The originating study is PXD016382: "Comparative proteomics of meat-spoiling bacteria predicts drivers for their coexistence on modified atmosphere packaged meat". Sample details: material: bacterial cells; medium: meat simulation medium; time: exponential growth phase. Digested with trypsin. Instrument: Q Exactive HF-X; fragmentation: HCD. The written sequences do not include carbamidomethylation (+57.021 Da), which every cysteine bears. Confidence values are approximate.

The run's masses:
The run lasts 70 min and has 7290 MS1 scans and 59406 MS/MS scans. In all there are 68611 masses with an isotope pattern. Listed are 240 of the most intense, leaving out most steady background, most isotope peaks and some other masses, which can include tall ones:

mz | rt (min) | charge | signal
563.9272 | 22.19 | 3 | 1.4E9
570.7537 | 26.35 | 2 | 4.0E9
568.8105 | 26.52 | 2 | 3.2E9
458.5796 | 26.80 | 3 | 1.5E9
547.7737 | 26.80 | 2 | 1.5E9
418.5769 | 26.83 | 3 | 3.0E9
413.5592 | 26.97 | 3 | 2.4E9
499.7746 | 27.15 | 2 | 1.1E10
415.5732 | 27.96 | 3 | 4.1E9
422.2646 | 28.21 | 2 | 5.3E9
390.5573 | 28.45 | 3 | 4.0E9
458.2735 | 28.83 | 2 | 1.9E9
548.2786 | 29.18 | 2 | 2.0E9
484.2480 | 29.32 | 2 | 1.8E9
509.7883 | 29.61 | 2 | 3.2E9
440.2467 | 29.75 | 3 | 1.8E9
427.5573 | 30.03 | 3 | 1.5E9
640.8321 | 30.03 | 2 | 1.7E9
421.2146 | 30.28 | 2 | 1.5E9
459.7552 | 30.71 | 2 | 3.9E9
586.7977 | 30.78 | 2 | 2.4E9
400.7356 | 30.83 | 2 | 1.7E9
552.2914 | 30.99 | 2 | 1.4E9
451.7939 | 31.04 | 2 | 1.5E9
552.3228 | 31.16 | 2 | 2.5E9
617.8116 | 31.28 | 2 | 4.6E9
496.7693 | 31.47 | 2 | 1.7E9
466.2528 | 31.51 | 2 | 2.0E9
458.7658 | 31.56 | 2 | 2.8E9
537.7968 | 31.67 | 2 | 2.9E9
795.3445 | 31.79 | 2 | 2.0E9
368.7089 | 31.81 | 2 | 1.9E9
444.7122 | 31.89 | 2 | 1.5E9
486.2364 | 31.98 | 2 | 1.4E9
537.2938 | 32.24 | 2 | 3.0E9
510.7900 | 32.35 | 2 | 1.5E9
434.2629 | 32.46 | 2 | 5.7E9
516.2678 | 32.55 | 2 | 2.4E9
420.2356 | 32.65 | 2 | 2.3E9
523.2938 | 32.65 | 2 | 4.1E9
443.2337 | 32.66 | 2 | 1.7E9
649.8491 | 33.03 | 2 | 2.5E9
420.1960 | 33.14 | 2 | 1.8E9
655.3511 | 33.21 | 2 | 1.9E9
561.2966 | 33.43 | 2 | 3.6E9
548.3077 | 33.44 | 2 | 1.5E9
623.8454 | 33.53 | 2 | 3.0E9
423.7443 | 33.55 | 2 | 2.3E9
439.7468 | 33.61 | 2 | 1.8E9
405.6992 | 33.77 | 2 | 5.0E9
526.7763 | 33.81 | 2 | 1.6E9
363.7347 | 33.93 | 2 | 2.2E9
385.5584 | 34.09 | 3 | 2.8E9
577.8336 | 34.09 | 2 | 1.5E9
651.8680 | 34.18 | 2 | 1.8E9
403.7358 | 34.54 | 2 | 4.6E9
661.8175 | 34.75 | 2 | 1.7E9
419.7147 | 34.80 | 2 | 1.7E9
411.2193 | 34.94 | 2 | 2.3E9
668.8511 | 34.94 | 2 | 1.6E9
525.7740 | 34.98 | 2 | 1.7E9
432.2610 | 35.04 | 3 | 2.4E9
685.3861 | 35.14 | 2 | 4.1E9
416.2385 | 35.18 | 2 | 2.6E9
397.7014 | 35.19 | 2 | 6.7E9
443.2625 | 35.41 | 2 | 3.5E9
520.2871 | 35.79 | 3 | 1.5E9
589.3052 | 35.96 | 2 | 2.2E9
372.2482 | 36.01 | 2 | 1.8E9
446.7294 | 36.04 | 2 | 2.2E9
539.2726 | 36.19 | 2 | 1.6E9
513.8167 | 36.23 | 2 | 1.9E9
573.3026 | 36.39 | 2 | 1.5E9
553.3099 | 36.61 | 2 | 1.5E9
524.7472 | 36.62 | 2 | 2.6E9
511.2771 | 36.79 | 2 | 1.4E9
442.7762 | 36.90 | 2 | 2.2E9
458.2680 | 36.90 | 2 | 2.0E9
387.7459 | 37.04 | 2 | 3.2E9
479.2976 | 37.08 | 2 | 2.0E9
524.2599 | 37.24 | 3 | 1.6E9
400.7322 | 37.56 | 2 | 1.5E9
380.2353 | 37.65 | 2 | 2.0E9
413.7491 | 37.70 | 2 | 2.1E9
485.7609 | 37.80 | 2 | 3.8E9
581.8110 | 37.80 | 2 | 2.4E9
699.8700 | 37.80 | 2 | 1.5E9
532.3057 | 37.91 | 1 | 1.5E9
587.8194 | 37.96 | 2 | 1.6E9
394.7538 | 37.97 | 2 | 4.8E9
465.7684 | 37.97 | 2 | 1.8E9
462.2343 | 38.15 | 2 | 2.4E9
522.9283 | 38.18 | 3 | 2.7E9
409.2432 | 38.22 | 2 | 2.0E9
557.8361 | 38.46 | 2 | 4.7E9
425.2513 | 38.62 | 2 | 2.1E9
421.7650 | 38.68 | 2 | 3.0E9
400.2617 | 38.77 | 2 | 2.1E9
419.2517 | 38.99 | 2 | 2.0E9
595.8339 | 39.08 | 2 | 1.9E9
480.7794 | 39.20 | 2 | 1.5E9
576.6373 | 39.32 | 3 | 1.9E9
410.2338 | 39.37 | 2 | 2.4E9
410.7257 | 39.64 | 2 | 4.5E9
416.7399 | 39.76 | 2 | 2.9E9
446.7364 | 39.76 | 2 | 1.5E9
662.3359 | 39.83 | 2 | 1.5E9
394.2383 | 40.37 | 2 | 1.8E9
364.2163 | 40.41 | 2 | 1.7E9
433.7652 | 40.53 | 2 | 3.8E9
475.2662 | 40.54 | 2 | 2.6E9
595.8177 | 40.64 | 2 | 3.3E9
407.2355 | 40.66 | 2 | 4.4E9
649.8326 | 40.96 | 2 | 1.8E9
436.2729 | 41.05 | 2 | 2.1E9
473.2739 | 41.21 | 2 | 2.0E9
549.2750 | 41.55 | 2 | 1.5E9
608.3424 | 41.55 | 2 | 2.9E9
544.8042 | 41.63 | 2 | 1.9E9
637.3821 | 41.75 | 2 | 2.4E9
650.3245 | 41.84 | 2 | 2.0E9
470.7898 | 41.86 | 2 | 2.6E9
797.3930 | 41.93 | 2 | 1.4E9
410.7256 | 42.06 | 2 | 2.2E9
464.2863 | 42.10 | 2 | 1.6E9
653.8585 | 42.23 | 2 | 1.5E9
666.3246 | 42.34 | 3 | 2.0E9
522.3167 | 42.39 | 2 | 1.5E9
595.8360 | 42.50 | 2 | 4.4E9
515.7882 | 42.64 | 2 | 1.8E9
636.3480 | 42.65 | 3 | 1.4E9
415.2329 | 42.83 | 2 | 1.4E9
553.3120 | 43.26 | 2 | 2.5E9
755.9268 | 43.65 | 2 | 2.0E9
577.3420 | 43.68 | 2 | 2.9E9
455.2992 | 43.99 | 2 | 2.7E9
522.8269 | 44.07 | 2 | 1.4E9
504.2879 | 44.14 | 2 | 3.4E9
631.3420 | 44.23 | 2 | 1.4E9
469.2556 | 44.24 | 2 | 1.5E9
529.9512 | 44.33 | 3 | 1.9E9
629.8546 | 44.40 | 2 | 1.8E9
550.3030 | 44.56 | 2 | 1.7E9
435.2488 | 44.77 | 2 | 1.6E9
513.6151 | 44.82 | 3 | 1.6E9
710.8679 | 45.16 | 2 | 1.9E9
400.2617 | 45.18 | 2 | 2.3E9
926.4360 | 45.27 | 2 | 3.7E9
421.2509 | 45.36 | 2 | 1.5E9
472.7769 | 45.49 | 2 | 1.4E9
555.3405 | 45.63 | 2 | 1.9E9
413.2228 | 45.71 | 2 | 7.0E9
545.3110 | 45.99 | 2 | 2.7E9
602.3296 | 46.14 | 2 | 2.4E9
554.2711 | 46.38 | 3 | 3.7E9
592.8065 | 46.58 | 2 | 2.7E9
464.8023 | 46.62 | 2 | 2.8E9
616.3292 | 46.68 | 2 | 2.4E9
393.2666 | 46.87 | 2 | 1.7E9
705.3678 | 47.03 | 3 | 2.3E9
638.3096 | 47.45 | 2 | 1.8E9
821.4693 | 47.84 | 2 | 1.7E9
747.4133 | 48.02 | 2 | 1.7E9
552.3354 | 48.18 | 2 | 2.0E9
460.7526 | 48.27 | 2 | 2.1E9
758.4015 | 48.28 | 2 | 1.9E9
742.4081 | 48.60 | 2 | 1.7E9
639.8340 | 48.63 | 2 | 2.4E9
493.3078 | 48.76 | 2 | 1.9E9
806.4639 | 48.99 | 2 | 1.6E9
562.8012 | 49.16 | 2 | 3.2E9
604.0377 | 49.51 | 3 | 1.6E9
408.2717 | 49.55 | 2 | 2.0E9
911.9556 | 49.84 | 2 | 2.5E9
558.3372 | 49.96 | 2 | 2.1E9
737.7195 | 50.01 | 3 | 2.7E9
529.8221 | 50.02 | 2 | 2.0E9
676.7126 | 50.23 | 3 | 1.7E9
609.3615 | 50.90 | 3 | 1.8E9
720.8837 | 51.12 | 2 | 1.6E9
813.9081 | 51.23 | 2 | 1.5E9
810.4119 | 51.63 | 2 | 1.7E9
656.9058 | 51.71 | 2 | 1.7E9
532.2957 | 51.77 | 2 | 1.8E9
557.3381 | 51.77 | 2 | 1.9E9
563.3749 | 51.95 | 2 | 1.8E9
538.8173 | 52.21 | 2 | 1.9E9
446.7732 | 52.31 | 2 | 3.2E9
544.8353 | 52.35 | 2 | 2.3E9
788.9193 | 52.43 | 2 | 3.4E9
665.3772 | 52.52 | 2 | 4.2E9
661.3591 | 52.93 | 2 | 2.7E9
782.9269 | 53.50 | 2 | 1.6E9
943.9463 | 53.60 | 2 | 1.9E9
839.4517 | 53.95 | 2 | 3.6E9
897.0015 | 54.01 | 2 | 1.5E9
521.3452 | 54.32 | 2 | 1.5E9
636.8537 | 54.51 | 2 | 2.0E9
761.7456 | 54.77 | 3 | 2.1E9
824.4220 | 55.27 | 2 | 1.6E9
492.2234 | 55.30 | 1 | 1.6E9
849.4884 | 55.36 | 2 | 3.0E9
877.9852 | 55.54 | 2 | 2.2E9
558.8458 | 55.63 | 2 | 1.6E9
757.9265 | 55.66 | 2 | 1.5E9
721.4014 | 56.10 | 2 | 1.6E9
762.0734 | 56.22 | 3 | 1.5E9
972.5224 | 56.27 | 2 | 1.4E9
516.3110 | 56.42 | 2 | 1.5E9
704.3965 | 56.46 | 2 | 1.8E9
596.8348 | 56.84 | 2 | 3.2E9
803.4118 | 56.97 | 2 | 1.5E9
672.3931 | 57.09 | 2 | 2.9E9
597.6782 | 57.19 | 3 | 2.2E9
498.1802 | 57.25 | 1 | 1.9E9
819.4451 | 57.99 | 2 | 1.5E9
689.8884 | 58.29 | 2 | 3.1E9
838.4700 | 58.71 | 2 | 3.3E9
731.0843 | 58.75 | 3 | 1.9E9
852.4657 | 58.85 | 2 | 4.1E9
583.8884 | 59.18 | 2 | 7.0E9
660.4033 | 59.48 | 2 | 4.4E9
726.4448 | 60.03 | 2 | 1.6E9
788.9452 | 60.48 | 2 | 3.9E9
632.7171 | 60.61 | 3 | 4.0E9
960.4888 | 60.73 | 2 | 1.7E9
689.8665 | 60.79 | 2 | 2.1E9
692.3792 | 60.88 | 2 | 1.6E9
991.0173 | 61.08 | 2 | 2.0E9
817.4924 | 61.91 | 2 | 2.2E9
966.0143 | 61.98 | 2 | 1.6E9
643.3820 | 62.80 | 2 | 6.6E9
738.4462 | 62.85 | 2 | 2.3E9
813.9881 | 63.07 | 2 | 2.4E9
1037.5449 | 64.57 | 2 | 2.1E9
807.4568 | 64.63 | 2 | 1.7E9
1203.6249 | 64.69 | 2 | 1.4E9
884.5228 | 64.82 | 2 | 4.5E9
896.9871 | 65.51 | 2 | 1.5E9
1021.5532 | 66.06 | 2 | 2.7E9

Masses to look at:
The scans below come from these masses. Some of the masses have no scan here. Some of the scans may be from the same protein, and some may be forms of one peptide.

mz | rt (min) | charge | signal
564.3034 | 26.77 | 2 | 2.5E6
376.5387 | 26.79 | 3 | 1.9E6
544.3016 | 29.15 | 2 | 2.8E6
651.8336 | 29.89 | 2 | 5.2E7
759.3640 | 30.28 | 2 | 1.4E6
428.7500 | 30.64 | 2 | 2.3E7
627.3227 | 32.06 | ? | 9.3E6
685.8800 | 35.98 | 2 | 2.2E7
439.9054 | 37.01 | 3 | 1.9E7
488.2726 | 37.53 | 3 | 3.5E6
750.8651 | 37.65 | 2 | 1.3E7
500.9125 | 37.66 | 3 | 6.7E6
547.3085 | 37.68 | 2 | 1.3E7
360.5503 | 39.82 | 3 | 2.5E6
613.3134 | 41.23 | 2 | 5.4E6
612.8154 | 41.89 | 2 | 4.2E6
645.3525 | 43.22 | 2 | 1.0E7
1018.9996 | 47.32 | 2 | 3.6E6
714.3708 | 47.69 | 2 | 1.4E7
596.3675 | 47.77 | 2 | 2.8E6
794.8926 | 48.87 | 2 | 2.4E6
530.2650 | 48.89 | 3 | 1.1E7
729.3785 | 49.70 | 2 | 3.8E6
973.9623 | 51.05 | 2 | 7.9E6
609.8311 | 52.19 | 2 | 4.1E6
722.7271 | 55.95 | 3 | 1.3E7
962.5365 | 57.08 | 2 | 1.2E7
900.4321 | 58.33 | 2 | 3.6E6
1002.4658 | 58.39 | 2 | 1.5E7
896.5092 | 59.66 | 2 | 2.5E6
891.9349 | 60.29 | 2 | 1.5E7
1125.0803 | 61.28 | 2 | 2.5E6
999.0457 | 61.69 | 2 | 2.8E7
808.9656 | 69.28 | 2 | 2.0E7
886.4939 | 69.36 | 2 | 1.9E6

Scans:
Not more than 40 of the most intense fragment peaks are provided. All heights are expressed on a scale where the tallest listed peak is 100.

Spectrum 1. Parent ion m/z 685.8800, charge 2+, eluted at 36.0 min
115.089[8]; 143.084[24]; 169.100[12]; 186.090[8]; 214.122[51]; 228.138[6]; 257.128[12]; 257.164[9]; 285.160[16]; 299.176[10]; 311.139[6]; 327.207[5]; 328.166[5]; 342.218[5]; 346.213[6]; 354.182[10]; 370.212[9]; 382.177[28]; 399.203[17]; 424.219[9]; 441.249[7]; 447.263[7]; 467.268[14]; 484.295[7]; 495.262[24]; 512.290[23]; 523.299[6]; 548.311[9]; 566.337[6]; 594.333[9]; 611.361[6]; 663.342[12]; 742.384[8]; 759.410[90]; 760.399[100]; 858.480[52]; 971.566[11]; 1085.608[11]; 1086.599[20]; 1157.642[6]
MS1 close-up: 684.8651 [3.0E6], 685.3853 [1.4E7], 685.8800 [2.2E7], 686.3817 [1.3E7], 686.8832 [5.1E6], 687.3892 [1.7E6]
What each peak is: no assignments
Candidate: none found

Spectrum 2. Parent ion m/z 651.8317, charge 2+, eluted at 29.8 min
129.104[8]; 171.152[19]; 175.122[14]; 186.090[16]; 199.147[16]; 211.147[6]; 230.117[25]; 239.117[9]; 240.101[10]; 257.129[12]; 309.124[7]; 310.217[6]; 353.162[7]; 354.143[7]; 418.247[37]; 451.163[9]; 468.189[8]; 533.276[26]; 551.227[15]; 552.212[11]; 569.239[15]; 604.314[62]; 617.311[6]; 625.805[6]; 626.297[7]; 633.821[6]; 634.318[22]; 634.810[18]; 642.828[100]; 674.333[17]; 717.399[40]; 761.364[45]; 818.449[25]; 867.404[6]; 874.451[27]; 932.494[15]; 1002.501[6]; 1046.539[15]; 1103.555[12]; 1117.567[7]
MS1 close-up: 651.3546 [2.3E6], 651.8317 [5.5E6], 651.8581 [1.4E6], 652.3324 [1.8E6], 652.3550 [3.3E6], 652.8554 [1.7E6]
What each peak is:
- 175.122: y1+
- 418.247: y4+
- 533.276: y5+
- 604.314: y6+
- 717.399: y7+
- 818.449: y8+
- 932.494: y9+
- 1046.539: y10+
- 1117.567: y11+
- 186.090: b2+
- 257.129: b3+
- 239.117: b3-H2O+
- 240.101: b3-NH3+
- 353.162: b4-H2O+
- 354.143: b4-NH3+
- 468.189: b5-NH3+
- 569.239: b6-NH3+
- 867.404: b9-H2O+
- 642.828: precursor-H2O++
Candidate: QGANNTLADGSVR 0.99
From: Probable cadmium-transporting ATPase (CNY62_07140, A0A1D2KXA6)
Likely also present: VVTQLSGGEQQR [z=2] - b2+ 199.147, y5+ 617.311, y6+ 674.333, y7+ 761.364, y8+ 874.451, y10+ 1103.555

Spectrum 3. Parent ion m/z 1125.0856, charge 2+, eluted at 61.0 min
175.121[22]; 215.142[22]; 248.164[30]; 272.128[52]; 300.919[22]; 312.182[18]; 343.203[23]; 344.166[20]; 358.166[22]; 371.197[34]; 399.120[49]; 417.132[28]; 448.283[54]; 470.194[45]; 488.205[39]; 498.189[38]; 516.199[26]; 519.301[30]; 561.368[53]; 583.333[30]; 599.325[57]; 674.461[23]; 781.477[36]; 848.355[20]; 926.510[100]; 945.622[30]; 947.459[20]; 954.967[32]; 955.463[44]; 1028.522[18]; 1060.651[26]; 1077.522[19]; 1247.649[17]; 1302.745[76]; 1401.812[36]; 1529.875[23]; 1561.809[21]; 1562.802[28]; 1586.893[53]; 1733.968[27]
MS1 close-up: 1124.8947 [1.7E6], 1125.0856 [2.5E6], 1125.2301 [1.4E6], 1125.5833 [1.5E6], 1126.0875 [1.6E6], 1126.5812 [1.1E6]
What each peak is:
- 248.164: y2+
- 448.283: y4+
- 561.368: y5+
- 1302.745: y12+
- 1401.812: y13+
- 1529.875: y15+
- 1586.893: y16+
- 1733.968: y17+
- 417.132: b4+
- 516.199: b5+
- 848.355: b9+
- 399.120: b4-H2O+
- 498.189: b5-H2O+
- 488.205: a5+
Candidate: EGDDVFGGAVNQDGTLILSITK 0.90
From: Probable cadmium-transporting ATPase (CNY62_07140, A0A1D2KXA6)

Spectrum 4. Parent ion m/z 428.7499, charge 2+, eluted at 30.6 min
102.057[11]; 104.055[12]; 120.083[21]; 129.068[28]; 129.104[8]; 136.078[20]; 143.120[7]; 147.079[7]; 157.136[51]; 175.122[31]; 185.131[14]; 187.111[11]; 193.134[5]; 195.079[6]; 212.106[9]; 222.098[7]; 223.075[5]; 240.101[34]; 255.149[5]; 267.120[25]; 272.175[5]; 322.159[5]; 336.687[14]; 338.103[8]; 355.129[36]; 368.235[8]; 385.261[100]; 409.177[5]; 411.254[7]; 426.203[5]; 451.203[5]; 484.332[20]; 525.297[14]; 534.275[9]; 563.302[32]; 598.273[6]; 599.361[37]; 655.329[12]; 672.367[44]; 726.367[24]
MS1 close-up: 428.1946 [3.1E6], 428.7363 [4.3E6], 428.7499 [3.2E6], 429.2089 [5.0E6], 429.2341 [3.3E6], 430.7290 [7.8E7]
What each peak is:
- 175.122: y1+
- 411.254: y3+
- 525.297: y4+
- 672.367: y5+
- 336.687: y5++
- 185.131: b2+
- 157.136: a2+
- 120.083: immonium F
Candidate: AIFNHVR 0.95
From: Methionyl-tRNA formyltransferase (fmt, A0A1D2JXB8)

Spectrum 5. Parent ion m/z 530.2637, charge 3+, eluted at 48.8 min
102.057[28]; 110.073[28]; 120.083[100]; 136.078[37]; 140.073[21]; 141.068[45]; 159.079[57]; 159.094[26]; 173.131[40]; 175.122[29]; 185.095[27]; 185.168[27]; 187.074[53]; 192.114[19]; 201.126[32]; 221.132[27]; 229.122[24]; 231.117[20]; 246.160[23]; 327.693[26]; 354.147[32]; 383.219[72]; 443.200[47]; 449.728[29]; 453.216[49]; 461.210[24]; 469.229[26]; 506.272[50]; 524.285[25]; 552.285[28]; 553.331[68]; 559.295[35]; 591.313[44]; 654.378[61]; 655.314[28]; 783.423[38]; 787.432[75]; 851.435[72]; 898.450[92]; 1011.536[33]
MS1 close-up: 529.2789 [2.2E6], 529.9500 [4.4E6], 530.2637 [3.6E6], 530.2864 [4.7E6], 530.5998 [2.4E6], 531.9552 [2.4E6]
What each peak is:
- 175.122: y1+
- 469.229: y3+
- 655.314: y4+
- 851.435: y6+
- 187.074: b2+
- 591.313: y4-CH4SO+
- 787.432: y6-CH4SO+
- 159.079: a2+
- 354.147: TDH internal
- 453.216: VTDH internal
- 102.057: immonium E
- 110.073: immonium H
- 120.083: immonium F
- 159.094: immonium W
Candidate: GEVTDHVPVWFM[Oxidation]R 0.90
From: Uroporphyrinogen decarboxylase (hemE, A0A1D2LR59)

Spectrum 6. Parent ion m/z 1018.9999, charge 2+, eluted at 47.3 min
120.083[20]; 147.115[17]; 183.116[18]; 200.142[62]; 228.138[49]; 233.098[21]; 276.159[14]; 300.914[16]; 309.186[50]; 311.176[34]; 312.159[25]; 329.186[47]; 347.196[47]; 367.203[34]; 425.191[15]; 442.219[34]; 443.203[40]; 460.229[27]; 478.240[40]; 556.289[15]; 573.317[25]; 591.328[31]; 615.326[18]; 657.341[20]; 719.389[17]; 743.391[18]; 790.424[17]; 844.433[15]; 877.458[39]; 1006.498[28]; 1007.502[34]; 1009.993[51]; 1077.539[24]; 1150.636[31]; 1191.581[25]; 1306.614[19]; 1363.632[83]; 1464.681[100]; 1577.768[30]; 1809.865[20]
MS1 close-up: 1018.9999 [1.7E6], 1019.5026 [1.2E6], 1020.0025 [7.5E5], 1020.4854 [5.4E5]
What each peak is:
- 147.115: y1+
- 276.159: y2+
- 347.196: y3+
- 478.240: y4+
- 591.328: y5+
- 719.389: y6+
- 790.424: y7+
- 877.458: y8+
- 1006.498: y9+
- 1077.539: y10+
- 1191.581: y11+
- 1306.614: y12+
- 1363.632: y13+
- 1464.681: y14+
- 1577.768: y15+
- 1809.865: y17+
- 228.138: b2+
- 329.186: b3+
- 460.229: b4+
- 573.317: b5+
- 311.176: b3-H2O+
- 312.159: b3-NH3+
- 442.219: b4-H2O+
- 443.203: b4-NH3+
- 556.289: b5-NH3+
- 657.341: b6-NH3+
- 200.142: a2+
- 1009.993: precursor-H2O++
- 233.098: TM internal
- 1007.502: y9+ isotope
Candidate: QVTMLTGDNAESAQLMAEK 0.99
From: Probable cadmium-transporting ATPase (CNY62_07140, A0A1D2KXA6)

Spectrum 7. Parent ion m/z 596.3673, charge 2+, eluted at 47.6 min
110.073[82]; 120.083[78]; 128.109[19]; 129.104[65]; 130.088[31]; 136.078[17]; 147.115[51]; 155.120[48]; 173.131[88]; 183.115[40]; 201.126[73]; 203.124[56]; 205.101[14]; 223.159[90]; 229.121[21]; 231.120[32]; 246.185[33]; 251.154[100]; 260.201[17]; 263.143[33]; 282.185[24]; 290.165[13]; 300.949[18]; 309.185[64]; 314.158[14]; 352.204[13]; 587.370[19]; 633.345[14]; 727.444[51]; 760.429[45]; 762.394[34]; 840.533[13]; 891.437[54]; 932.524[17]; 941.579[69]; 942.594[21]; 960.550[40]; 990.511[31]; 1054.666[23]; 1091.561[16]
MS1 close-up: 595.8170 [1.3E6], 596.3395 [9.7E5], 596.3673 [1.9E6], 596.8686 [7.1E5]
What each peak is:
- 147.115: y1+
- 260.201: y2+
- 727.444: y6+
- 840.533: y7+
- 941.579: y8+
- 1054.666: y9+
- 251.154: b2+
- 352.204: b3+
- 932.524: b8+
- 129.104: y1-H2O+
- 130.088: y1-NH3+
- 223.159: a2+
- 110.073: immonium H
Candidate: HLTLPLQEIK 0.99
From: Magnesium transporter CorA (CNY62_10165, A0A1D2LAU8)
Likely also present: VTVEEVNAAMK [z=2] - b2+ 201.126, y6+ 633.345, y7+ 762.394, y8+ 891.437, y9+ 990.511, y10+ 1091.561

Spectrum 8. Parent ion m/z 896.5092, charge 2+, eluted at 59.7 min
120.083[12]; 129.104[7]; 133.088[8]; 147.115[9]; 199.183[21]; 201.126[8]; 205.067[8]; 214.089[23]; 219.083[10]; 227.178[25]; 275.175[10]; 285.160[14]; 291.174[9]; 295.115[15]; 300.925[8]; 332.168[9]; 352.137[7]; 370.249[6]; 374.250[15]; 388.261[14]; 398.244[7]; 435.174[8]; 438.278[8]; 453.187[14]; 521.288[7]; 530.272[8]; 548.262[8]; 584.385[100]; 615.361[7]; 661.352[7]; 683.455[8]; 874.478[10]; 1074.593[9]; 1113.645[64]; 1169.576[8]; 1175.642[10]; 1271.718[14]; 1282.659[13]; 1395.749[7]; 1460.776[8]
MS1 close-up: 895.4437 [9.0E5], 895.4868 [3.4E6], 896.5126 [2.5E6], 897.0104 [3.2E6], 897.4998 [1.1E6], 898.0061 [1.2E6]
What each peak is:
- 147.115: y1+
- 275.175: y2+
- 388.261: y3+
- 584.385: y5+
- 683.455: y6+
- 1113.645: y10+
- 1271.718: y12+
- 227.178: b2+
- 374.250: b3+
- 521.288: b4+
- 129.104: y1-H2O+
- 370.249: y3-H2O+
- 615.361: b6-CH4SO+
- 661.352: b6-H2O+
- 199.183: a2+
- 205.067: M[Oxidation]G internal
- 295.115: FM[Oxidation] internal
- 352.137: FM[Oxidation]G internal
- 438.278: PVLQ internal
- 453.187: FM[Oxidation]GT internal
- 530.272: PDFAV internal
- 120.083: immonium F
Candidate: IIFM[Oxidation]GTPDFAVPVLQK 0.90
From: Methionyl-tRNA formyltransferase (fmt, A0A1D2JXB8)
Likely also present: VANIIIDYNDAGLFVR [z=2] - b3+ 285.160, b4+ 398.244, y10+ 1169.576, y11+ 1282.659, y12+ 1395.749

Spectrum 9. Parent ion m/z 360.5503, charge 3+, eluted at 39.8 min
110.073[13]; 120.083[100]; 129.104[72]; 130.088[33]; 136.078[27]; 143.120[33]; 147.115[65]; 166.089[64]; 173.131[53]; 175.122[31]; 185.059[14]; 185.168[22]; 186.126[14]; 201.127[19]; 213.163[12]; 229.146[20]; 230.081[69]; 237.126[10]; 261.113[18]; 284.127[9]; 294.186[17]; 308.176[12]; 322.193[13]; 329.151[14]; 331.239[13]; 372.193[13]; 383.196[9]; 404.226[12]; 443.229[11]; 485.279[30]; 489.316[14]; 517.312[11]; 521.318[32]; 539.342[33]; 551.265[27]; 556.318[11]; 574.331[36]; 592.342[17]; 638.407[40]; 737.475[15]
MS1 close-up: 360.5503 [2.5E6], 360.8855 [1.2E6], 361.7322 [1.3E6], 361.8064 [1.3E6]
What each peak is:
- 147.115: y1+
- 130.088: y1-NH3+
- 284.127: b3-NH3+
- 186.126: a2+
- 136.078: immonium Y
Candidate: NVSKVYKGGK 0.25
From: Quaternary amine transport ATP-binding protein (RAK27_17090, A0AAW9JUZ1, Carnobacterium maltaromaticum), if the peptide is right

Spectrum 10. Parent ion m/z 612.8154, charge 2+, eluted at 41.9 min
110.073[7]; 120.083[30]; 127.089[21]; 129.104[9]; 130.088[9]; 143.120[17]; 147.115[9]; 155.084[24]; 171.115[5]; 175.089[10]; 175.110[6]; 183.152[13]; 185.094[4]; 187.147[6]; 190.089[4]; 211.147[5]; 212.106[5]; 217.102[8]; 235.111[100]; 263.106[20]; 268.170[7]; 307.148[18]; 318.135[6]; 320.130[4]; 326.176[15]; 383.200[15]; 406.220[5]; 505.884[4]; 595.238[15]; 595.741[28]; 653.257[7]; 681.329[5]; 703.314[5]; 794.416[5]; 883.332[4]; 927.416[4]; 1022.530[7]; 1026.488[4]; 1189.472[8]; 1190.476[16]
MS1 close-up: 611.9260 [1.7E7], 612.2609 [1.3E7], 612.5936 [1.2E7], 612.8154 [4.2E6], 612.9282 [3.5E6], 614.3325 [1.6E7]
What each peak is:
- 147.115: y1+
- 681.329: y5+
- 794.416: y6+
- 1022.530: y8+
- 318.135: b3+
- 129.104: y1-H2O+
- 130.088: y1-NH3+
- 185.094: b2-H2O+
- 175.110: a2+
Candidate: TTDLLNQYEK 0.90
From: Magnesium transporter CorA (CNY62_10165, A0A1D2LAU8)
Likely also present: DFGPLDPNCDCHVCK [z=3] - b2+ 263.106, y2+ 307.148, b3+ 320.130, y3+ 406.220, y5+ 703.314, y9+ 1189.472

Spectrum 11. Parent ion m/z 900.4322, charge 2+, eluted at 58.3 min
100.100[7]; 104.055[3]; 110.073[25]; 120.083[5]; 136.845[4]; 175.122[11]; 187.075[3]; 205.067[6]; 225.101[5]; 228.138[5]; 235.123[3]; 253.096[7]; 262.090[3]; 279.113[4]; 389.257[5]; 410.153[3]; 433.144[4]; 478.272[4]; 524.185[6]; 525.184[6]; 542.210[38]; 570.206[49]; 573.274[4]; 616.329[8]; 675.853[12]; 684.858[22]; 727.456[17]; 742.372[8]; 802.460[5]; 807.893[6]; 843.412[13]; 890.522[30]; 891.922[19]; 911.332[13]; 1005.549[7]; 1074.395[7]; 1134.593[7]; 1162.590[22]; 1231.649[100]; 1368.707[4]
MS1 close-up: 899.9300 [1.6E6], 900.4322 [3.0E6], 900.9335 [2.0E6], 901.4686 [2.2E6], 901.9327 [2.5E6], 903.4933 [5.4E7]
What each peak is:
- 175.122: y1+
- 1162.590: y10+
- 205.067: b2+
- 262.090: b3+
- 524.185: b5+
- 573.274: b6-CH4SO+
- 104.055: immonium M
- 120.083: immonium F
- 525.184: b5+ isotope
Candidate: M[Oxidation]GGFDLPADLELGEYR as its M+1 isotope 0.55
From: Pseudouridine synthase (BTBSAS_80008, A0A1D2L4C4), if the peptide is right

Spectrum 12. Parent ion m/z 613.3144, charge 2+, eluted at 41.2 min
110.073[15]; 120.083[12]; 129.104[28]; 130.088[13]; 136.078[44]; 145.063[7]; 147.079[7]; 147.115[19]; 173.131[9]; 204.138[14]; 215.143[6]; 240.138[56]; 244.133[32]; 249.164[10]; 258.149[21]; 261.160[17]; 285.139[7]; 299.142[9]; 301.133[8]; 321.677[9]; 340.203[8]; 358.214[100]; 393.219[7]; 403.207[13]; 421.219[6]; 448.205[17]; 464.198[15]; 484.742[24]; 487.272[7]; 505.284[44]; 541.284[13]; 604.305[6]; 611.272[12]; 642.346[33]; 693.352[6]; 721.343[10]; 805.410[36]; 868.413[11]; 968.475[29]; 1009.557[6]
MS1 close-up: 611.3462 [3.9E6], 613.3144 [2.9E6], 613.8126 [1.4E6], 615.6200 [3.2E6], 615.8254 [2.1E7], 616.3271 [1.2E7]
What each peak is:
- 147.115: y1+
- 204.138: y2+
- 261.160: y3+
- 358.214: y4+
- 505.284: y5+
- 642.346: y6+
- 321.677: y6++
- 805.410: y7+
- 403.207: y7++
- 968.475: y8+
- 484.742: y8++
- 541.284: y9++
- 145.063: b2+
- 258.149: b3+
- 421.219: b4+
- 721.343: b6+
- 868.413: b7+
- 129.104: y1-H2O+
- 130.088: y1-NH3+
- 244.133: y3-NH3+
- 340.203: y4-H2O+
- 240.138: b3-H2O+
- 393.219: a4+
- 604.305: precursor-H2O++
- 285.139: HF internal
- 301.133: YH internal
- 448.205: YHF internal
- 464.198: YYH internal
- 611.272: YYHF internal
- 110.073: immonium H
- 120.083: immonium F
- 136.078: immonium Y
Candidate: GSLYYHFPGGK 0.99
From: TetR/AcrR family transcriptional regulator (lmrA, A0A1D2KN12)

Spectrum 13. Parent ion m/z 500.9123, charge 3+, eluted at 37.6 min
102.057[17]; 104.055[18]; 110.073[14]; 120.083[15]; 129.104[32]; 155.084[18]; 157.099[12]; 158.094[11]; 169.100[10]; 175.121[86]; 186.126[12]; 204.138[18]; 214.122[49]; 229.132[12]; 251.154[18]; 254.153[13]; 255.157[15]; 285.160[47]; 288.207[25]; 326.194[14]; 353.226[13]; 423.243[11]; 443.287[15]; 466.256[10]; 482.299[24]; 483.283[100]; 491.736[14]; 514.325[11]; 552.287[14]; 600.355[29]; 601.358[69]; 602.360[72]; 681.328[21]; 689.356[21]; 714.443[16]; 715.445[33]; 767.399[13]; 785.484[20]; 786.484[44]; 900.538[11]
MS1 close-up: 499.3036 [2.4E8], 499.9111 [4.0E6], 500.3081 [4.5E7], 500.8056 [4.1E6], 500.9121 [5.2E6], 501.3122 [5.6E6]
What each peak is:
- 204.138: y2+
- 689.356: y6+
- 251.154: b2+
- 423.243: b4+
- 552.287: b5+
- 681.328: b6+
- 129.104: y1-H2O+
- 186.126: y2-H2O+
- 102.057: immonium E
- 104.055: immonium M
- 110.073: immonium H
Candidate: HLTAEEMDQLEGK 0.90
From: Pseudouridine synthase (BTBSAS_80008, A0A1D2L4C4)

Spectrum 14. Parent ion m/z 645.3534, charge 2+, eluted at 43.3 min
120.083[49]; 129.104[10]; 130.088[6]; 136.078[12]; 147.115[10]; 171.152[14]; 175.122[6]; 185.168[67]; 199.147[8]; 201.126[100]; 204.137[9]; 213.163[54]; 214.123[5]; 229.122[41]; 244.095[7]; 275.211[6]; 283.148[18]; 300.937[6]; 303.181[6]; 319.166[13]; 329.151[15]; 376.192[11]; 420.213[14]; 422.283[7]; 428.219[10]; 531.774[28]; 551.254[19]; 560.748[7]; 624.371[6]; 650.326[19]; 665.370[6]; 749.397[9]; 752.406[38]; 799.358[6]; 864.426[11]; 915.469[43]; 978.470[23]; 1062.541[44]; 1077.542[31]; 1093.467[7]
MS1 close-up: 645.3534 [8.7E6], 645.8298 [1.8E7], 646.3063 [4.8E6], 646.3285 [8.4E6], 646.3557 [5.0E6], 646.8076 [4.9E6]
What each peak is:
- 147.115: y1+
- 204.137: y2+
- 319.166: y3+
- 420.213: y4+
- 551.254: y5+
- 650.326: y6+
- 749.397: y7+
- 864.426: y8+
- 978.470: y9+
- 1077.542: y10+
- 213.163: b2+
- 129.104: y1-H2O+
- 130.088: y1-NH3+
- 185.168: a2+
- 329.151: VND internal
- 428.219: VVND internal
Candidate: IVVNDVVMTN[Deamidated]GK 0.98
From: Pseudouridine synthase (BTBSAS_80008, A0A1D2L4C4)

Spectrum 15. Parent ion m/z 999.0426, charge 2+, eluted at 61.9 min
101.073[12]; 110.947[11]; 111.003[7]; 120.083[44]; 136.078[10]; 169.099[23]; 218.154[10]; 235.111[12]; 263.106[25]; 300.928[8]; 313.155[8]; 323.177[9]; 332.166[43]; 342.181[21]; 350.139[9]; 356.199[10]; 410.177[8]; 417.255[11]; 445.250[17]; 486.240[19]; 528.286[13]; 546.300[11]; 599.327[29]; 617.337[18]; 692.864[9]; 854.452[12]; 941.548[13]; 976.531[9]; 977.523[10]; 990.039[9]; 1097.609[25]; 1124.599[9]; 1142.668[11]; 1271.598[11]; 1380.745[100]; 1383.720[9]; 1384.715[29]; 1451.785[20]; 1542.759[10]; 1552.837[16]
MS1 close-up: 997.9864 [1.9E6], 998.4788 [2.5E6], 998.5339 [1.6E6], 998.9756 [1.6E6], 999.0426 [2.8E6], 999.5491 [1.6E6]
What each peak is:
- 1097.609: y9+
- 1380.745: y11+
- 1451.785: y12+
- 1552.837: y13+
- 169.099: b2+
- 332.166: b3+
- 445.250: b4+
- 546.300: b5+
- 617.337: b6+
- 528.286: b5-H2O+
- 599.327: b6-H2O+
- 417.255: a4+
- 990.039: precursor-H2O++
- 235.111: AY internal
- 101.073: immonium Q
- 136.078: immonium Y
Candidate: PAYLTAPWPVLEQELNR 0.90
From: Uroporphyrinogen decarboxylase (hemE, A0A1D2LR59)

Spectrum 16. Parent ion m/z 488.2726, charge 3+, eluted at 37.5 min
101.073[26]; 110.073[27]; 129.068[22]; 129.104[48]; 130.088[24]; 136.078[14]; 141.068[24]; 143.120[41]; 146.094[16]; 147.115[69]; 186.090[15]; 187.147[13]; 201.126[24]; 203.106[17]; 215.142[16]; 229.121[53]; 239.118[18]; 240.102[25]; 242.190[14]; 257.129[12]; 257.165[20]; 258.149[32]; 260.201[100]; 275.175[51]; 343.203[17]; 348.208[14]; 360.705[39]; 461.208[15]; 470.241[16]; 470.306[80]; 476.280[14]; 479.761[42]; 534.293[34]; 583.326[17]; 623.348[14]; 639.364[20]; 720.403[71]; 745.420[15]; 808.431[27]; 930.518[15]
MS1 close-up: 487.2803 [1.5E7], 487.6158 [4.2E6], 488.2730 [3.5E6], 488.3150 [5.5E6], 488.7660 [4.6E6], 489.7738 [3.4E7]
What each peak is:
- 147.115: y1+
- 470.241: y4+
- 583.326: y5+
- 930.518: y8+
- 534.293: y9++
- 639.364: y11++
- 186.090: b3+
- 129.104: y1-H2O+
- 130.088: y1-NH3+
- 348.208: PIH internal
- 110.073: immonium H
- 136.078: immonium Y
Candidate: GGAPIHYALIEGHK 0.90
From: Methionyl-tRNA formyltransferase (fmt, A0A1D2JXB8)

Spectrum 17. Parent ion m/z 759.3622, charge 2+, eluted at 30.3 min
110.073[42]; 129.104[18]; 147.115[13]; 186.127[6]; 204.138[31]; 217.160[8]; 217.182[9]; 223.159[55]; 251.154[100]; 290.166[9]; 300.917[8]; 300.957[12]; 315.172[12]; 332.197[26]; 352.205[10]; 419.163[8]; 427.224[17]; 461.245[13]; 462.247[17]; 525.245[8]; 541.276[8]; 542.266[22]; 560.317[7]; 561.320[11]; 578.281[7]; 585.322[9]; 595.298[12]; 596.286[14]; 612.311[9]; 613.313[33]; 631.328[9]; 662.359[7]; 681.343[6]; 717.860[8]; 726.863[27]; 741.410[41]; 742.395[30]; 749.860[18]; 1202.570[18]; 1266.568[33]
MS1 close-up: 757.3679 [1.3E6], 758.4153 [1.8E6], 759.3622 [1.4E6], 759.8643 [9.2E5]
What each peak is:
- 147.115: y1+
- 204.138: y2+
- 1266.568: y11+
- 251.154: b2+
- 352.205: b3+
- 129.104: y1-H2O+
- 186.127: y2-H2O+
- 315.172: y3-H2O+
- 1202.570: y11-CH4SO+
- 223.159: a2+
- 726.863: precursor-CH4SO++
- 749.860: precursor-H2O++
- 110.073: immonium H
Candidate: HLTAEEM[Oxidation]DQLEGK as its M+1 isotope 0.75
From: Pseudouridine synthase (BTBSAS_80008, A0A1D2L4C4), if the peptide is right

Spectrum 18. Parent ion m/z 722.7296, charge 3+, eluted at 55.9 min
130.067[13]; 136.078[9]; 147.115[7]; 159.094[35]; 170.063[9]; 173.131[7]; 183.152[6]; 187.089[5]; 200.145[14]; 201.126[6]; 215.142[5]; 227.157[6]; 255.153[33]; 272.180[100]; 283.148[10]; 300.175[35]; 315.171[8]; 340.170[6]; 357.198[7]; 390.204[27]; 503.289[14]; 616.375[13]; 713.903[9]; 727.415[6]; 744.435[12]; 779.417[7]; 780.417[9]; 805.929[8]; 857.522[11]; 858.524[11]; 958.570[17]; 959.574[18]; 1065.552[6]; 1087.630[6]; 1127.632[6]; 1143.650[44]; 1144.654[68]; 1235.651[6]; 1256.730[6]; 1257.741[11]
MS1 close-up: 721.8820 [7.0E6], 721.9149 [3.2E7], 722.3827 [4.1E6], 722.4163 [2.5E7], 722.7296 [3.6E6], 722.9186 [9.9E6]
What each peak is:
- 390.204: y3+
- 805.929: y14++
- 201.126: b2+
- 315.171: b3+
- 173.131: a2+
Candidate: SLNIQPQEIVAFGELHTNR 0.60
From: CYTH domain-containing protein (CNY62_03085, A0A291KED7), if the peptide is right

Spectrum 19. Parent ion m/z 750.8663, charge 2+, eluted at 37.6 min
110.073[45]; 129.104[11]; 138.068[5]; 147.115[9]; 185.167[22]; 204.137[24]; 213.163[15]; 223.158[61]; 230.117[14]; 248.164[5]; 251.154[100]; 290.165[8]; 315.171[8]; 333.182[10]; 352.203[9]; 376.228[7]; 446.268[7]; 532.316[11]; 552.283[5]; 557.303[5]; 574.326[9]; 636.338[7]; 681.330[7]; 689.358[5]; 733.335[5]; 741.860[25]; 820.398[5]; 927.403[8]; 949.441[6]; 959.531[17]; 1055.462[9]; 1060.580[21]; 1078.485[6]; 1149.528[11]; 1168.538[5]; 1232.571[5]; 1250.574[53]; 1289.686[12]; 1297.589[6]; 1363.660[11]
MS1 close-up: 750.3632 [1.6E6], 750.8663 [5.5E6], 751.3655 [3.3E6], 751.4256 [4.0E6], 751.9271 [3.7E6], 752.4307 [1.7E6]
Same neutral mass as scan 13, in a different charge state and at about the same time. Shared peaks include that scan's b2+, b5+, b6+, y2+ and y6+.
What each peak is:
- 147.115: y1+
- 204.137: y2+
- 333.182: y3+
- 446.268: y4+
- 574.326: y5+
- 689.358: y6+
- 820.398: y7+
- 949.441: y8+
- 1078.485: y9+
- 1149.528: y10+
- 1250.574: y11+
- 1363.660: y12+
- 251.154: b2+
- 352.203: b3+
- 552.283: b5+
- 681.330: b6+
- 927.403: b8+
- 1055.462: b9+
- 1168.538: b10+
- 1297.589: b11+
- 129.104: y1-H2O+
- 315.171: y3-H2O+
- 557.303: y5-NH3+
- 1232.571: y11-H2O+
- 223.158: a2+
- 741.860: precursor-H2O++
- 110.073: immonium H
Candidate: HLTAEEMDQLEGK 0.99
From: Pseudouridine synthase (BTBSAS_80008, A0A1D2L4C4)
Likely also present: VITQTGEQLGVQTK [z=2] - b2+ 213.163, y2+ 248.164, y3+ 376.228, y5+ 532.316, y9+ 959.531, y10+ 1060.580, y12+ 1289.686

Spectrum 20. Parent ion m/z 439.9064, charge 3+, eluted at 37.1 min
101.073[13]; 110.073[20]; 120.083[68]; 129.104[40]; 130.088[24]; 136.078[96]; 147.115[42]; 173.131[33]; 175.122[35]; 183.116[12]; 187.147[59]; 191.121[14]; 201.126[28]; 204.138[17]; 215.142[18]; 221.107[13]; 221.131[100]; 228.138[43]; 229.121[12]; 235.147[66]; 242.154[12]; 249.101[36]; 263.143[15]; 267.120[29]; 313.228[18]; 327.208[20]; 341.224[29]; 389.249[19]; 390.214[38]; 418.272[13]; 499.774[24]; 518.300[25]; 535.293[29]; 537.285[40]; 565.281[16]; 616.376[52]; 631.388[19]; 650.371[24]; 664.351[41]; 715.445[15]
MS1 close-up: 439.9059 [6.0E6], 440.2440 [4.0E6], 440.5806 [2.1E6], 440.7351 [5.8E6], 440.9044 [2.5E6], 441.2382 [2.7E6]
What each peak is:
- 147.115: y1+
- 499.774: y9++
- 535.293: y10++
- 130.088: y1-NH3+
- 221.131: a2+
- 110.073: immonium H
- 120.083: immonium F
Candidate: TFASGNHELTLK 0.90
From: CYTH domain-containing protein (CNY62_03085, A0A291KED7)

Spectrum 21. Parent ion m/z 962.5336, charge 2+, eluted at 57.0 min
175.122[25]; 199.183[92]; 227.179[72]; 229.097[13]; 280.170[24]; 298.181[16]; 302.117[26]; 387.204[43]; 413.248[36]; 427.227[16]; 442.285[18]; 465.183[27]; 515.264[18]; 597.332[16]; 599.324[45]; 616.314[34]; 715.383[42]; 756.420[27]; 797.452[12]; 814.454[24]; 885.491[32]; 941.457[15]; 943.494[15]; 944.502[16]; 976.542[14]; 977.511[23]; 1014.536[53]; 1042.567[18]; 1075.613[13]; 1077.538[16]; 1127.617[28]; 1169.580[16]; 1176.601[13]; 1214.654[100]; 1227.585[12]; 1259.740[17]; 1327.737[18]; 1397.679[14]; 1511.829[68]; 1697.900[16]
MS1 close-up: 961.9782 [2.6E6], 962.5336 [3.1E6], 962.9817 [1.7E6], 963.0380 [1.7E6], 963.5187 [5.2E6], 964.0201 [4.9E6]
What each peak is:
- 175.122: y1+
- 387.204: y3+
- 515.264: y4+
- 616.314: y5+
- 715.383: y6+
- 814.454: y7+
- 885.491: y8+
- 1014.536: y9+
- 1127.617: y10+
- 1214.654: y11+
- 1327.737: y12+
- 1511.829: y14+
- 756.420: y14++
- 1697.900: y16+
- 227.179: b2+
- 413.248: b4+
- 597.332: b6+
- 797.452: b8+
- 599.324: y11-NH3++
- 199.183: a2+
- 280.170: PSI-H2O internal
- 298.181: PSI internal
Candidate: LIADPSISIEAVVTQPDR 0.99
From: Methionyl-tRNA formyltransferase (fmt, A0A1D2JXB8)

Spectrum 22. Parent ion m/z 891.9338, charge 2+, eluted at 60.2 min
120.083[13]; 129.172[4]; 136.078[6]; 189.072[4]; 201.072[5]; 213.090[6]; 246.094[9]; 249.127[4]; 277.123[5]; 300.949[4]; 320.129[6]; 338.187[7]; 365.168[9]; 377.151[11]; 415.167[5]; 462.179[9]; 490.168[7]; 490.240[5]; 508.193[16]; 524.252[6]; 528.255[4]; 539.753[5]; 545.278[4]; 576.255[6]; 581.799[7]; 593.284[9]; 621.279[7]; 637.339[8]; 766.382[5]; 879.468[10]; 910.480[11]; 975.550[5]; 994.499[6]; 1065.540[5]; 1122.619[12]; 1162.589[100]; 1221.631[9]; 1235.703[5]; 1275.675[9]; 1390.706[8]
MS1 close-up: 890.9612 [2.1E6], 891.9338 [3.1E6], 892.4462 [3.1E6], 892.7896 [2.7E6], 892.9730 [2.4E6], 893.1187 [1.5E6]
What each peak is:
- 338.187: y2+
- 524.252: y4+
- 637.339: y5+
- 766.382: y6+
- 879.468: y7+
- 994.499: y8+
- 1065.540: y9+
- 1162.589: y10+
- 581.799: y10++
- 1275.675: y11+
- 1390.706: y12+
- 189.072: b2+
- 246.094: b3+
- 508.193: b5+
- 621.279: b6+
- 593.284: a6+
- 320.129: GFD internal
- 377.151: GGFD internal
- 120.083: immonium F
- 136.078: immonium Y
Candidate: MGGFDLPADLELGEYR 0.99
From: Pseudouridine synthase (BTBSAS_80008, A0A1D2L4C4)

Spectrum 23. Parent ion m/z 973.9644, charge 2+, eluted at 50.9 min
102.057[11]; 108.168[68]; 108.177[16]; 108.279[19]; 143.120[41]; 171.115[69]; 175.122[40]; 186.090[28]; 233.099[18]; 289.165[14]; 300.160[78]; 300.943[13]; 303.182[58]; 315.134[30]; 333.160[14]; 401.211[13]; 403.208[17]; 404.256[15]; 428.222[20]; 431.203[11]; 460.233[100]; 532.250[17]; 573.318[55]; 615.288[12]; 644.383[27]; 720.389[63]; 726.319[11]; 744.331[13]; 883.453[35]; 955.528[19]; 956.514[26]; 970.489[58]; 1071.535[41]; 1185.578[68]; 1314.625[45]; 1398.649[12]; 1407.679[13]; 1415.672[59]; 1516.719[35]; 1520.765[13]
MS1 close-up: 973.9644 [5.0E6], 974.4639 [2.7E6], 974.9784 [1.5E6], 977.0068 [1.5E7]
What each peak is:
- 175.122: y1+
- 289.165: y2+
- 403.208: y3+
- 460.233: y4+
- 573.318: y5+
- 720.389: y6+
- 883.453: y7+
- 970.489: y8+
- 1071.535: y9+
- 1185.578: y10+
- 1314.625: y11+
- 1415.672: y12+
- 1516.719: y13+
- 171.115: b2+
- 300.160: b3+
- 431.203: b4+
- 532.250: b5+
- 1398.649: y12-NH3+
- 615.288: b6-H2O+
- 744.331: b7-H2O+
- 143.120: a2+
- 233.099: MT internal
- 102.057: immonium E
Candidate: GLEMTTENTSYFLGNNR 0.99
From: Probable cadmium-transporting ATPase (CNY62_07140, A0A1D2KXA6)

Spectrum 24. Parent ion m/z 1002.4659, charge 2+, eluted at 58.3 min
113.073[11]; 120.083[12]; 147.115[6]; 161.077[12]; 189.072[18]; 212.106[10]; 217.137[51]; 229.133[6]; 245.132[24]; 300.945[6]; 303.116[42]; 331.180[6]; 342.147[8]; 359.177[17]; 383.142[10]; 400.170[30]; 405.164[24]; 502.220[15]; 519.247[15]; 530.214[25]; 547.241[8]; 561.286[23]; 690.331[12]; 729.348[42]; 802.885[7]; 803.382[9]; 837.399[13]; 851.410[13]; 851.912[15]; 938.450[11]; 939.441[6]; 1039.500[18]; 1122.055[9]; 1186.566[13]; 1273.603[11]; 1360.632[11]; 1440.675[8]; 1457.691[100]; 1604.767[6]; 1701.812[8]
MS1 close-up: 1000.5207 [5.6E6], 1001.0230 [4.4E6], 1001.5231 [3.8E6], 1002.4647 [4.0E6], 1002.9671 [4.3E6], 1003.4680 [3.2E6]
What each peak is:
- 147.115: y1+
- 561.286: y5+
- 690.331: y6+
- 837.399: y7+
- 938.450: y8+
- 1039.500: y9+
- 1186.566: y10+
- 1273.603: y11+
- 1360.632: y12+
- 1457.691: y13+
- 729.348: y13++
- 1604.767: y14+
- 802.885: y14++
- 1701.812: y15+
- 851.410: y15++
- 189.072: b2+
- 303.116: b3+
- 400.170: b4+
- 547.241: b5+
- 1440.675: y13-NH3+
- 383.142: b4-NH3+
- 530.214: b5-NH3+
- 161.077: a2+
- 519.247: a5+
- 212.106: NP internal
- 217.137: PF-CO internal
- 245.132: PF internal
- 359.177: NPF internal
- 120.083: immonium F
- 803.382: y14++ isotope
- 851.912: y15++ isotope
Candidate: GMNPFPSSFTTFEGGNWK 0.99
From: Methionyl-tRNA formyltransferase (fmt, A0A1D2JXB8)

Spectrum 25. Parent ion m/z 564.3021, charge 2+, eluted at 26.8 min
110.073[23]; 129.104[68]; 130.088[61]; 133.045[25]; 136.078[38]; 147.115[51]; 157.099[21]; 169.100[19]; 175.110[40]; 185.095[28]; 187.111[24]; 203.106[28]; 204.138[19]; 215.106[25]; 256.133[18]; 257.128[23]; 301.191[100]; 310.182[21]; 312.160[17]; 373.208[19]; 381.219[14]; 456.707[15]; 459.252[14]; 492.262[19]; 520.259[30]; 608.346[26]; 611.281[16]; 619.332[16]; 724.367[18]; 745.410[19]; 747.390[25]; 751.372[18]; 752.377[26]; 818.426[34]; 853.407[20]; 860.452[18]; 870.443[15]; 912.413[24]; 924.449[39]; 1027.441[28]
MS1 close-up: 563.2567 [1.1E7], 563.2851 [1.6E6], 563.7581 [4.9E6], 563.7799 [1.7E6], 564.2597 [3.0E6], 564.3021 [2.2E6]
What each peak is:
- 147.115: y1+
- 310.182: y2+
- 381.219: y3+
- 608.346: y5+
- 745.410: y6+
- 373.208: y6++
- 459.252: y8++
- 312.160: b3+
- 520.259: b5+
- 619.332: b6+
- 747.390: b7+
- 818.426: b8+
- 129.104: y1-H2O+
- 130.088: y1-NH3+
- 492.262: a5+
- 110.073: immonium H
- 136.078: immonium Y
Candidate: [Gln->pyro-Glu]-QVTAHVQAYK 0.99
From: Uroporphyrinogen decarboxylase (hemE, A0A1D2LR59)

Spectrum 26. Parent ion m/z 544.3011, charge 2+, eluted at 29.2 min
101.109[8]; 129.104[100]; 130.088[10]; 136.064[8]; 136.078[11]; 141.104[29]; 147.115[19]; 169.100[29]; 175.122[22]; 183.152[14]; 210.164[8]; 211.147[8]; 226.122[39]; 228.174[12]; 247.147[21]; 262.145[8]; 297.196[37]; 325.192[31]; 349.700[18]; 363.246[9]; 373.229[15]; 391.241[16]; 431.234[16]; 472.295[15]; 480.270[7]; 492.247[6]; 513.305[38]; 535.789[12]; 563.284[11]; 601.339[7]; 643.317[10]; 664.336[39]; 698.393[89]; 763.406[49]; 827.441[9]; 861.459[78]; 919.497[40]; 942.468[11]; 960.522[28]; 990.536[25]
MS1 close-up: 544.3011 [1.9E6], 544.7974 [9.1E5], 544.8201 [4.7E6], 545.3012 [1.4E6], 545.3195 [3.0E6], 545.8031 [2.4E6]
What each peak is:
- 175.122: y1+
- 492.247: y4+
- 563.284: y5+
- 664.336: y6+
- 763.406: y7+
- 919.497: y9+
- 990.536: y10+
- 169.100: b2+
- 226.122: b3+
- 325.192: b4+
- 141.104: a2+
- 297.196: a4+
- 535.789: precursor-NH3++
Candidate: PAGVVTATTDR 0.99
From: Pseudouridine synthase (BTBSAS_80008, A0A1D2L4C4)

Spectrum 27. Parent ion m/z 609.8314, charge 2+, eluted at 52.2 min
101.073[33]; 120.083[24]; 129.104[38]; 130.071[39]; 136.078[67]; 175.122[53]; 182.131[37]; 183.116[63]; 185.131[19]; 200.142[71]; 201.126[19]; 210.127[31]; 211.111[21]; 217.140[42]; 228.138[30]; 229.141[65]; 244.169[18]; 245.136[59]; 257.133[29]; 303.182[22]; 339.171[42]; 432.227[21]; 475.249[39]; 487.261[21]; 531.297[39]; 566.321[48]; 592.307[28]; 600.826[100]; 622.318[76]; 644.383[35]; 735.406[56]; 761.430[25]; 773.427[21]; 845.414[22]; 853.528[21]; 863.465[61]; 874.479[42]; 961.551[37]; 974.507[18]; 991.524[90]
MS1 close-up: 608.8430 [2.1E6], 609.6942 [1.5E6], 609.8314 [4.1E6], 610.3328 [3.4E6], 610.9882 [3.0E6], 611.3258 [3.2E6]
What each peak is:
- 175.122: y1+
- 475.249: y3+
- 622.318: y4+
- 735.406: y5+
- 863.465: y6+
- 991.524: y7+
- 228.138: b2+
- 974.507: y7-NH3+
- 210.127: b2-H2O+
- 211.111: b2-NH3+
- 339.171: b3-NH3+
- 101.073: a1+
- 200.142: a2+
- 600.826: precursor-H2O++
- 120.083: immonium F
Candidate: QVQQLFNWR 0.99
From: Magnesium transporter CorA (CNY62_10165, A0A1D2LAU8)

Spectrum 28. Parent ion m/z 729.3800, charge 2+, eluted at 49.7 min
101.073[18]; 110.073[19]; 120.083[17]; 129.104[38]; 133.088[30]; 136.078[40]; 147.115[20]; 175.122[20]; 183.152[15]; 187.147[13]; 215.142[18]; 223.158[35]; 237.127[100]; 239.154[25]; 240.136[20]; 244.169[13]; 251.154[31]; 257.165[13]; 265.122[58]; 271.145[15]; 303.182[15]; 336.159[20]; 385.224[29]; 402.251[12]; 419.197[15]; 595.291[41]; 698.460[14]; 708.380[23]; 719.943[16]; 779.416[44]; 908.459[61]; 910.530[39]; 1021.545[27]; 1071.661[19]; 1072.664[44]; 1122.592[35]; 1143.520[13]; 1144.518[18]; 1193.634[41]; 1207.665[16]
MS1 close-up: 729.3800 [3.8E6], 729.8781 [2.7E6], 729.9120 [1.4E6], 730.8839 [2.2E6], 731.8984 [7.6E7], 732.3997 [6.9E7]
What each peak is:
- 175.122: y1+
- 303.182: y2+
- 595.291: y4+
- 708.380: y5+
- 779.416: y6+
- 908.459: y7+
- 1021.545: y8+
- 1122.592: y9+
- 1193.634: y10+
- 265.122: b2+
- 336.159: b3+
- 419.197: b4-H2O+
- 237.127: a2+
- 187.147: TL-CO internal
- 215.142: TL internal
- 101.073: immonium Q
- 136.078: immonium Y
Candidate: TYATLEAIYEQR 0.99
From: TetR/AcrR family transcriptional regulator (lmrA, A0A1D2KN12)

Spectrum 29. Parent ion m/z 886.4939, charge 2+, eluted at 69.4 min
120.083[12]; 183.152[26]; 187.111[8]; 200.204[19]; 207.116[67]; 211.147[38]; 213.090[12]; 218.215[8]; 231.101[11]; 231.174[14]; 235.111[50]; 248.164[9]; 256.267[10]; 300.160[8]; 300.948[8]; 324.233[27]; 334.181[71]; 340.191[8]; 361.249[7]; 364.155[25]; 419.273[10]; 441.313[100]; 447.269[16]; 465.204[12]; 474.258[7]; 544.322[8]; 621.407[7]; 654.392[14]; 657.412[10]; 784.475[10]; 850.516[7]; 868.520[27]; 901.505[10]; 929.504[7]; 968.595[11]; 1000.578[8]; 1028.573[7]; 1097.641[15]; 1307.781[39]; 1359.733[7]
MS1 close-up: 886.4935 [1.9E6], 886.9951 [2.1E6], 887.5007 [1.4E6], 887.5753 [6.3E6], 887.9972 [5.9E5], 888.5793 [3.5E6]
What each peak is:
- 248.164: y2+
- 361.249: y3+
- 621.407: y5+
- 784.475: y6+
- 968.595: y8+
- 1097.641: y9+
- 1307.781: y11+
- 654.392: y11++
- 235.111: b2+
- 364.155: b3+
- 465.204: b4+
- 207.116: a2+
- 340.191: PIE internal
- 120.083: immonium F
Candidate: SFETPIEALYFLLTK 0.99
From: Magnesium transporter CorA (CNY62_10165, A0A1D2LAU8)

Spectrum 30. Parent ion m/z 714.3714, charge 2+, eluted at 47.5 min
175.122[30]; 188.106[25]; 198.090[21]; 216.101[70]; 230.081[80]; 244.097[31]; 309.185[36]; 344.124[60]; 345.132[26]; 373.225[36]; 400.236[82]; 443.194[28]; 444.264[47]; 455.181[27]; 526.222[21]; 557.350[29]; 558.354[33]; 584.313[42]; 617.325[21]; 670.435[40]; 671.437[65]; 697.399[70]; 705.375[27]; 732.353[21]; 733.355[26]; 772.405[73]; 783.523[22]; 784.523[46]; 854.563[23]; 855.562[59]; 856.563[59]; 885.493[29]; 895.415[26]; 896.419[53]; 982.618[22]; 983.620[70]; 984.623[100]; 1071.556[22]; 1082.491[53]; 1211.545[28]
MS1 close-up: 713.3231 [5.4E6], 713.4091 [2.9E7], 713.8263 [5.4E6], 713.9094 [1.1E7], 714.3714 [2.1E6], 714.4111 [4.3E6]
What each peak is:
- 175.122: y1+
- 400.236: y3+
- 772.405: y7+
- 885.493: y8+
- 1071.556: y10+
- 244.097: b2+
- 584.313: y11-NH3++
- 455.181: b4-NH3+
- 526.222: b5-NH3+
- 216.101: a2+
Candidate: QDIDALGSLDPQR 0.99
From: Uroporphyrinogen decarboxylase (hemE, A0A1D2LR59)
Likely also present: NDNVQAIIIAPTR [z=2] - b2+ 230.081, b3+ 344.124, y3+ 373.225, b4+ 443.194, y4+ 444.264, y5+ 557.350, y6+ 670.435, y7+ 783.523, y8+ 854.563, y9+ 982.618

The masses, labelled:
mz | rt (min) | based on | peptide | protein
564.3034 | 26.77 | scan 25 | [Gln->pyro-Glu]-QVTAHVQAYK | hemE
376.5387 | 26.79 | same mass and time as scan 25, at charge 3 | [Gln->pyro-Glu]-QVTAHVQAYK | hemE
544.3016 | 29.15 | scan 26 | PAGVVTATTDR | Pseudouridine synthase (A0A1D2L4C4)
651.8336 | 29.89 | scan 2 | QGANNTLADGSVR | Probable cadmium-transporting ATPase (A0A1D2KXA6)
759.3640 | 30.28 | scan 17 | HLTAEEM[Oxidation]DQLEGK as its M+1 isotope (uncertain) | Pseudouridine synthase (A0A1D2L4C4), if the peptide is right
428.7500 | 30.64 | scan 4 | AIFNHVR | fmt
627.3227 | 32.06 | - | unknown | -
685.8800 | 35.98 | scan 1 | unknown | -
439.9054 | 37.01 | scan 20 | TFASGNHELTLK | CYTH domain-containing protein (A0A291KED7)
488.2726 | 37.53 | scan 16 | GGAPIHYALIEGHK | fmt
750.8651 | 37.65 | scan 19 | HLTAEEMDQLEGK | Pseudouridine synthase (A0A1D2L4C4)
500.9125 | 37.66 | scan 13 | HLTAEEMDQLEGK | Pseudouridine synthase (A0A1D2L4C4)
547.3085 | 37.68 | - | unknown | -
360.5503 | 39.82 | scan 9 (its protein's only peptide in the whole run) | NVSKVYKGGK (only a guess) | Quaternary amine transport ATP-binding protein (A0AAW9JUZ1), if the peptide is right (rests on one peptide)
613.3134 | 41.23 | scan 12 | GSLYYHFPGGK | lmrA
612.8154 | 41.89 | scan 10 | TTDLLNQYEK | Magnesium transporter CorA (A0A1D2LAU8)
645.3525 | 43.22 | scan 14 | IVVNDVVMTN[Deamidated]GK | Pseudouridine synthase (A0A1D2L4C4)
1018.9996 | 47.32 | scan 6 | QVTMLTGDNAESAQLMAEK | Probable cadmium-transporting ATPase (A0A1D2KXA6)
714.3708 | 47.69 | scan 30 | QDIDALGSLDPQR | hemE
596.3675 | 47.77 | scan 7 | HLTLPLQEIK | Magnesium transporter CorA (A0A1D2LAU8)
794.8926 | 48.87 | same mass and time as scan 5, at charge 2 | GEVTDHVPVWFM[Oxidation]R | hemE
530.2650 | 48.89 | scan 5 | GEVTDHVPVWFM[Oxidation]R | hemE
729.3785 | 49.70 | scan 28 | TYATLEAIYEQR | lmrA
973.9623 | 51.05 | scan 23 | GLEMTTENTSYFLGNNR | Probable cadmium-transporting ATPase (A0A1D2KXA6)
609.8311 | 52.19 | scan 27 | QVQQLFNWR | Magnesium transporter CorA (A0A1D2LAU8)
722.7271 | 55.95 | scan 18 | SLNIQPQEIVAFGELHTNR (uncertain) | CYTH domain-containing protein (A0A291KED7), if the peptide is right
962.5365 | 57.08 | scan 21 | LIADPSISIEAVVTQPDR | fmt
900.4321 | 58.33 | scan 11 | M[Oxidation]GGFDLPADLELGEYR as its M+1 isotope (uncertain) | Pseudouridine synthase (A0A1D2L4C4), if the peptide is right
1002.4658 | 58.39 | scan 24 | GMNPFPSSFTTFEGGNWK | fmt
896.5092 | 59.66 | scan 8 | IIFM[Oxidation]GTPDFAVPVLQK | fmt
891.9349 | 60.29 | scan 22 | MGGFDLPADLELGEYR | Pseudouridine synthase (A0A1D2L4C4)
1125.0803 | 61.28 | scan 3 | EGDDVFGGAVNQDGTLILSITK | Probable cadmium-transporting ATPase (A0A1D2KXA6)
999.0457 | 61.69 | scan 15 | PAYLTAPWPVLEQELNR | hemE
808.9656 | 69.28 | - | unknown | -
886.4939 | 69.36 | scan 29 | SFETPIEALYFLLTK | Magnesium transporter CorA (A0A1D2LAU8)

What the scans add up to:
- Scans 2, 3, 6 and 23: 4 peptides of Probable cadmium-transporting ATPase (CNY62_07140, A0A1D2KXA6). These scans cover residues 259-280, 448-460, 466-482 and 544-562 of its 713 residues.
- Scans 4, 8, 16, 21 and 24: 5 peptides of Methionyl-tRNA formyltransferase (fmt, A0A1D2JXB8). These scans cover residues 4-37, 118-131 and 221-245 of its 314 residues.
- Scans 5, 15, 25 and 30: 4 peptides of Uroporphyrinogen decarboxylase (hemE, A0A1D2LR59). These scans cover residues 18-30, 109-121, 290-306 and 336-345 of its 349 residues.
- Scans 7, 10, 27 and 29: 4 peptides of Magnesium transporter CorA (CNY62_10165, A0A1D2LAU8). These scans cover residues 118-132, 163-171, 179-188 and 215-224 of its 312 residues.
- Scans 12 and 28: 2 peptides of TetR/AcrR family transcriptional regulator (lmrA, A0A1D2KN12). These scans cover residues 42-52 and 131-142 of its 195 residues.
- Scans 13, 14, 19, 22 and 26: 4 peptides of Pseudouridine synthase (BTBSAS_80008, A0A1D2L4C4). These scans cover residues 27-38, 69-79 and 210-238 of its 238 residues. Scans 11 and 17 may belong here too.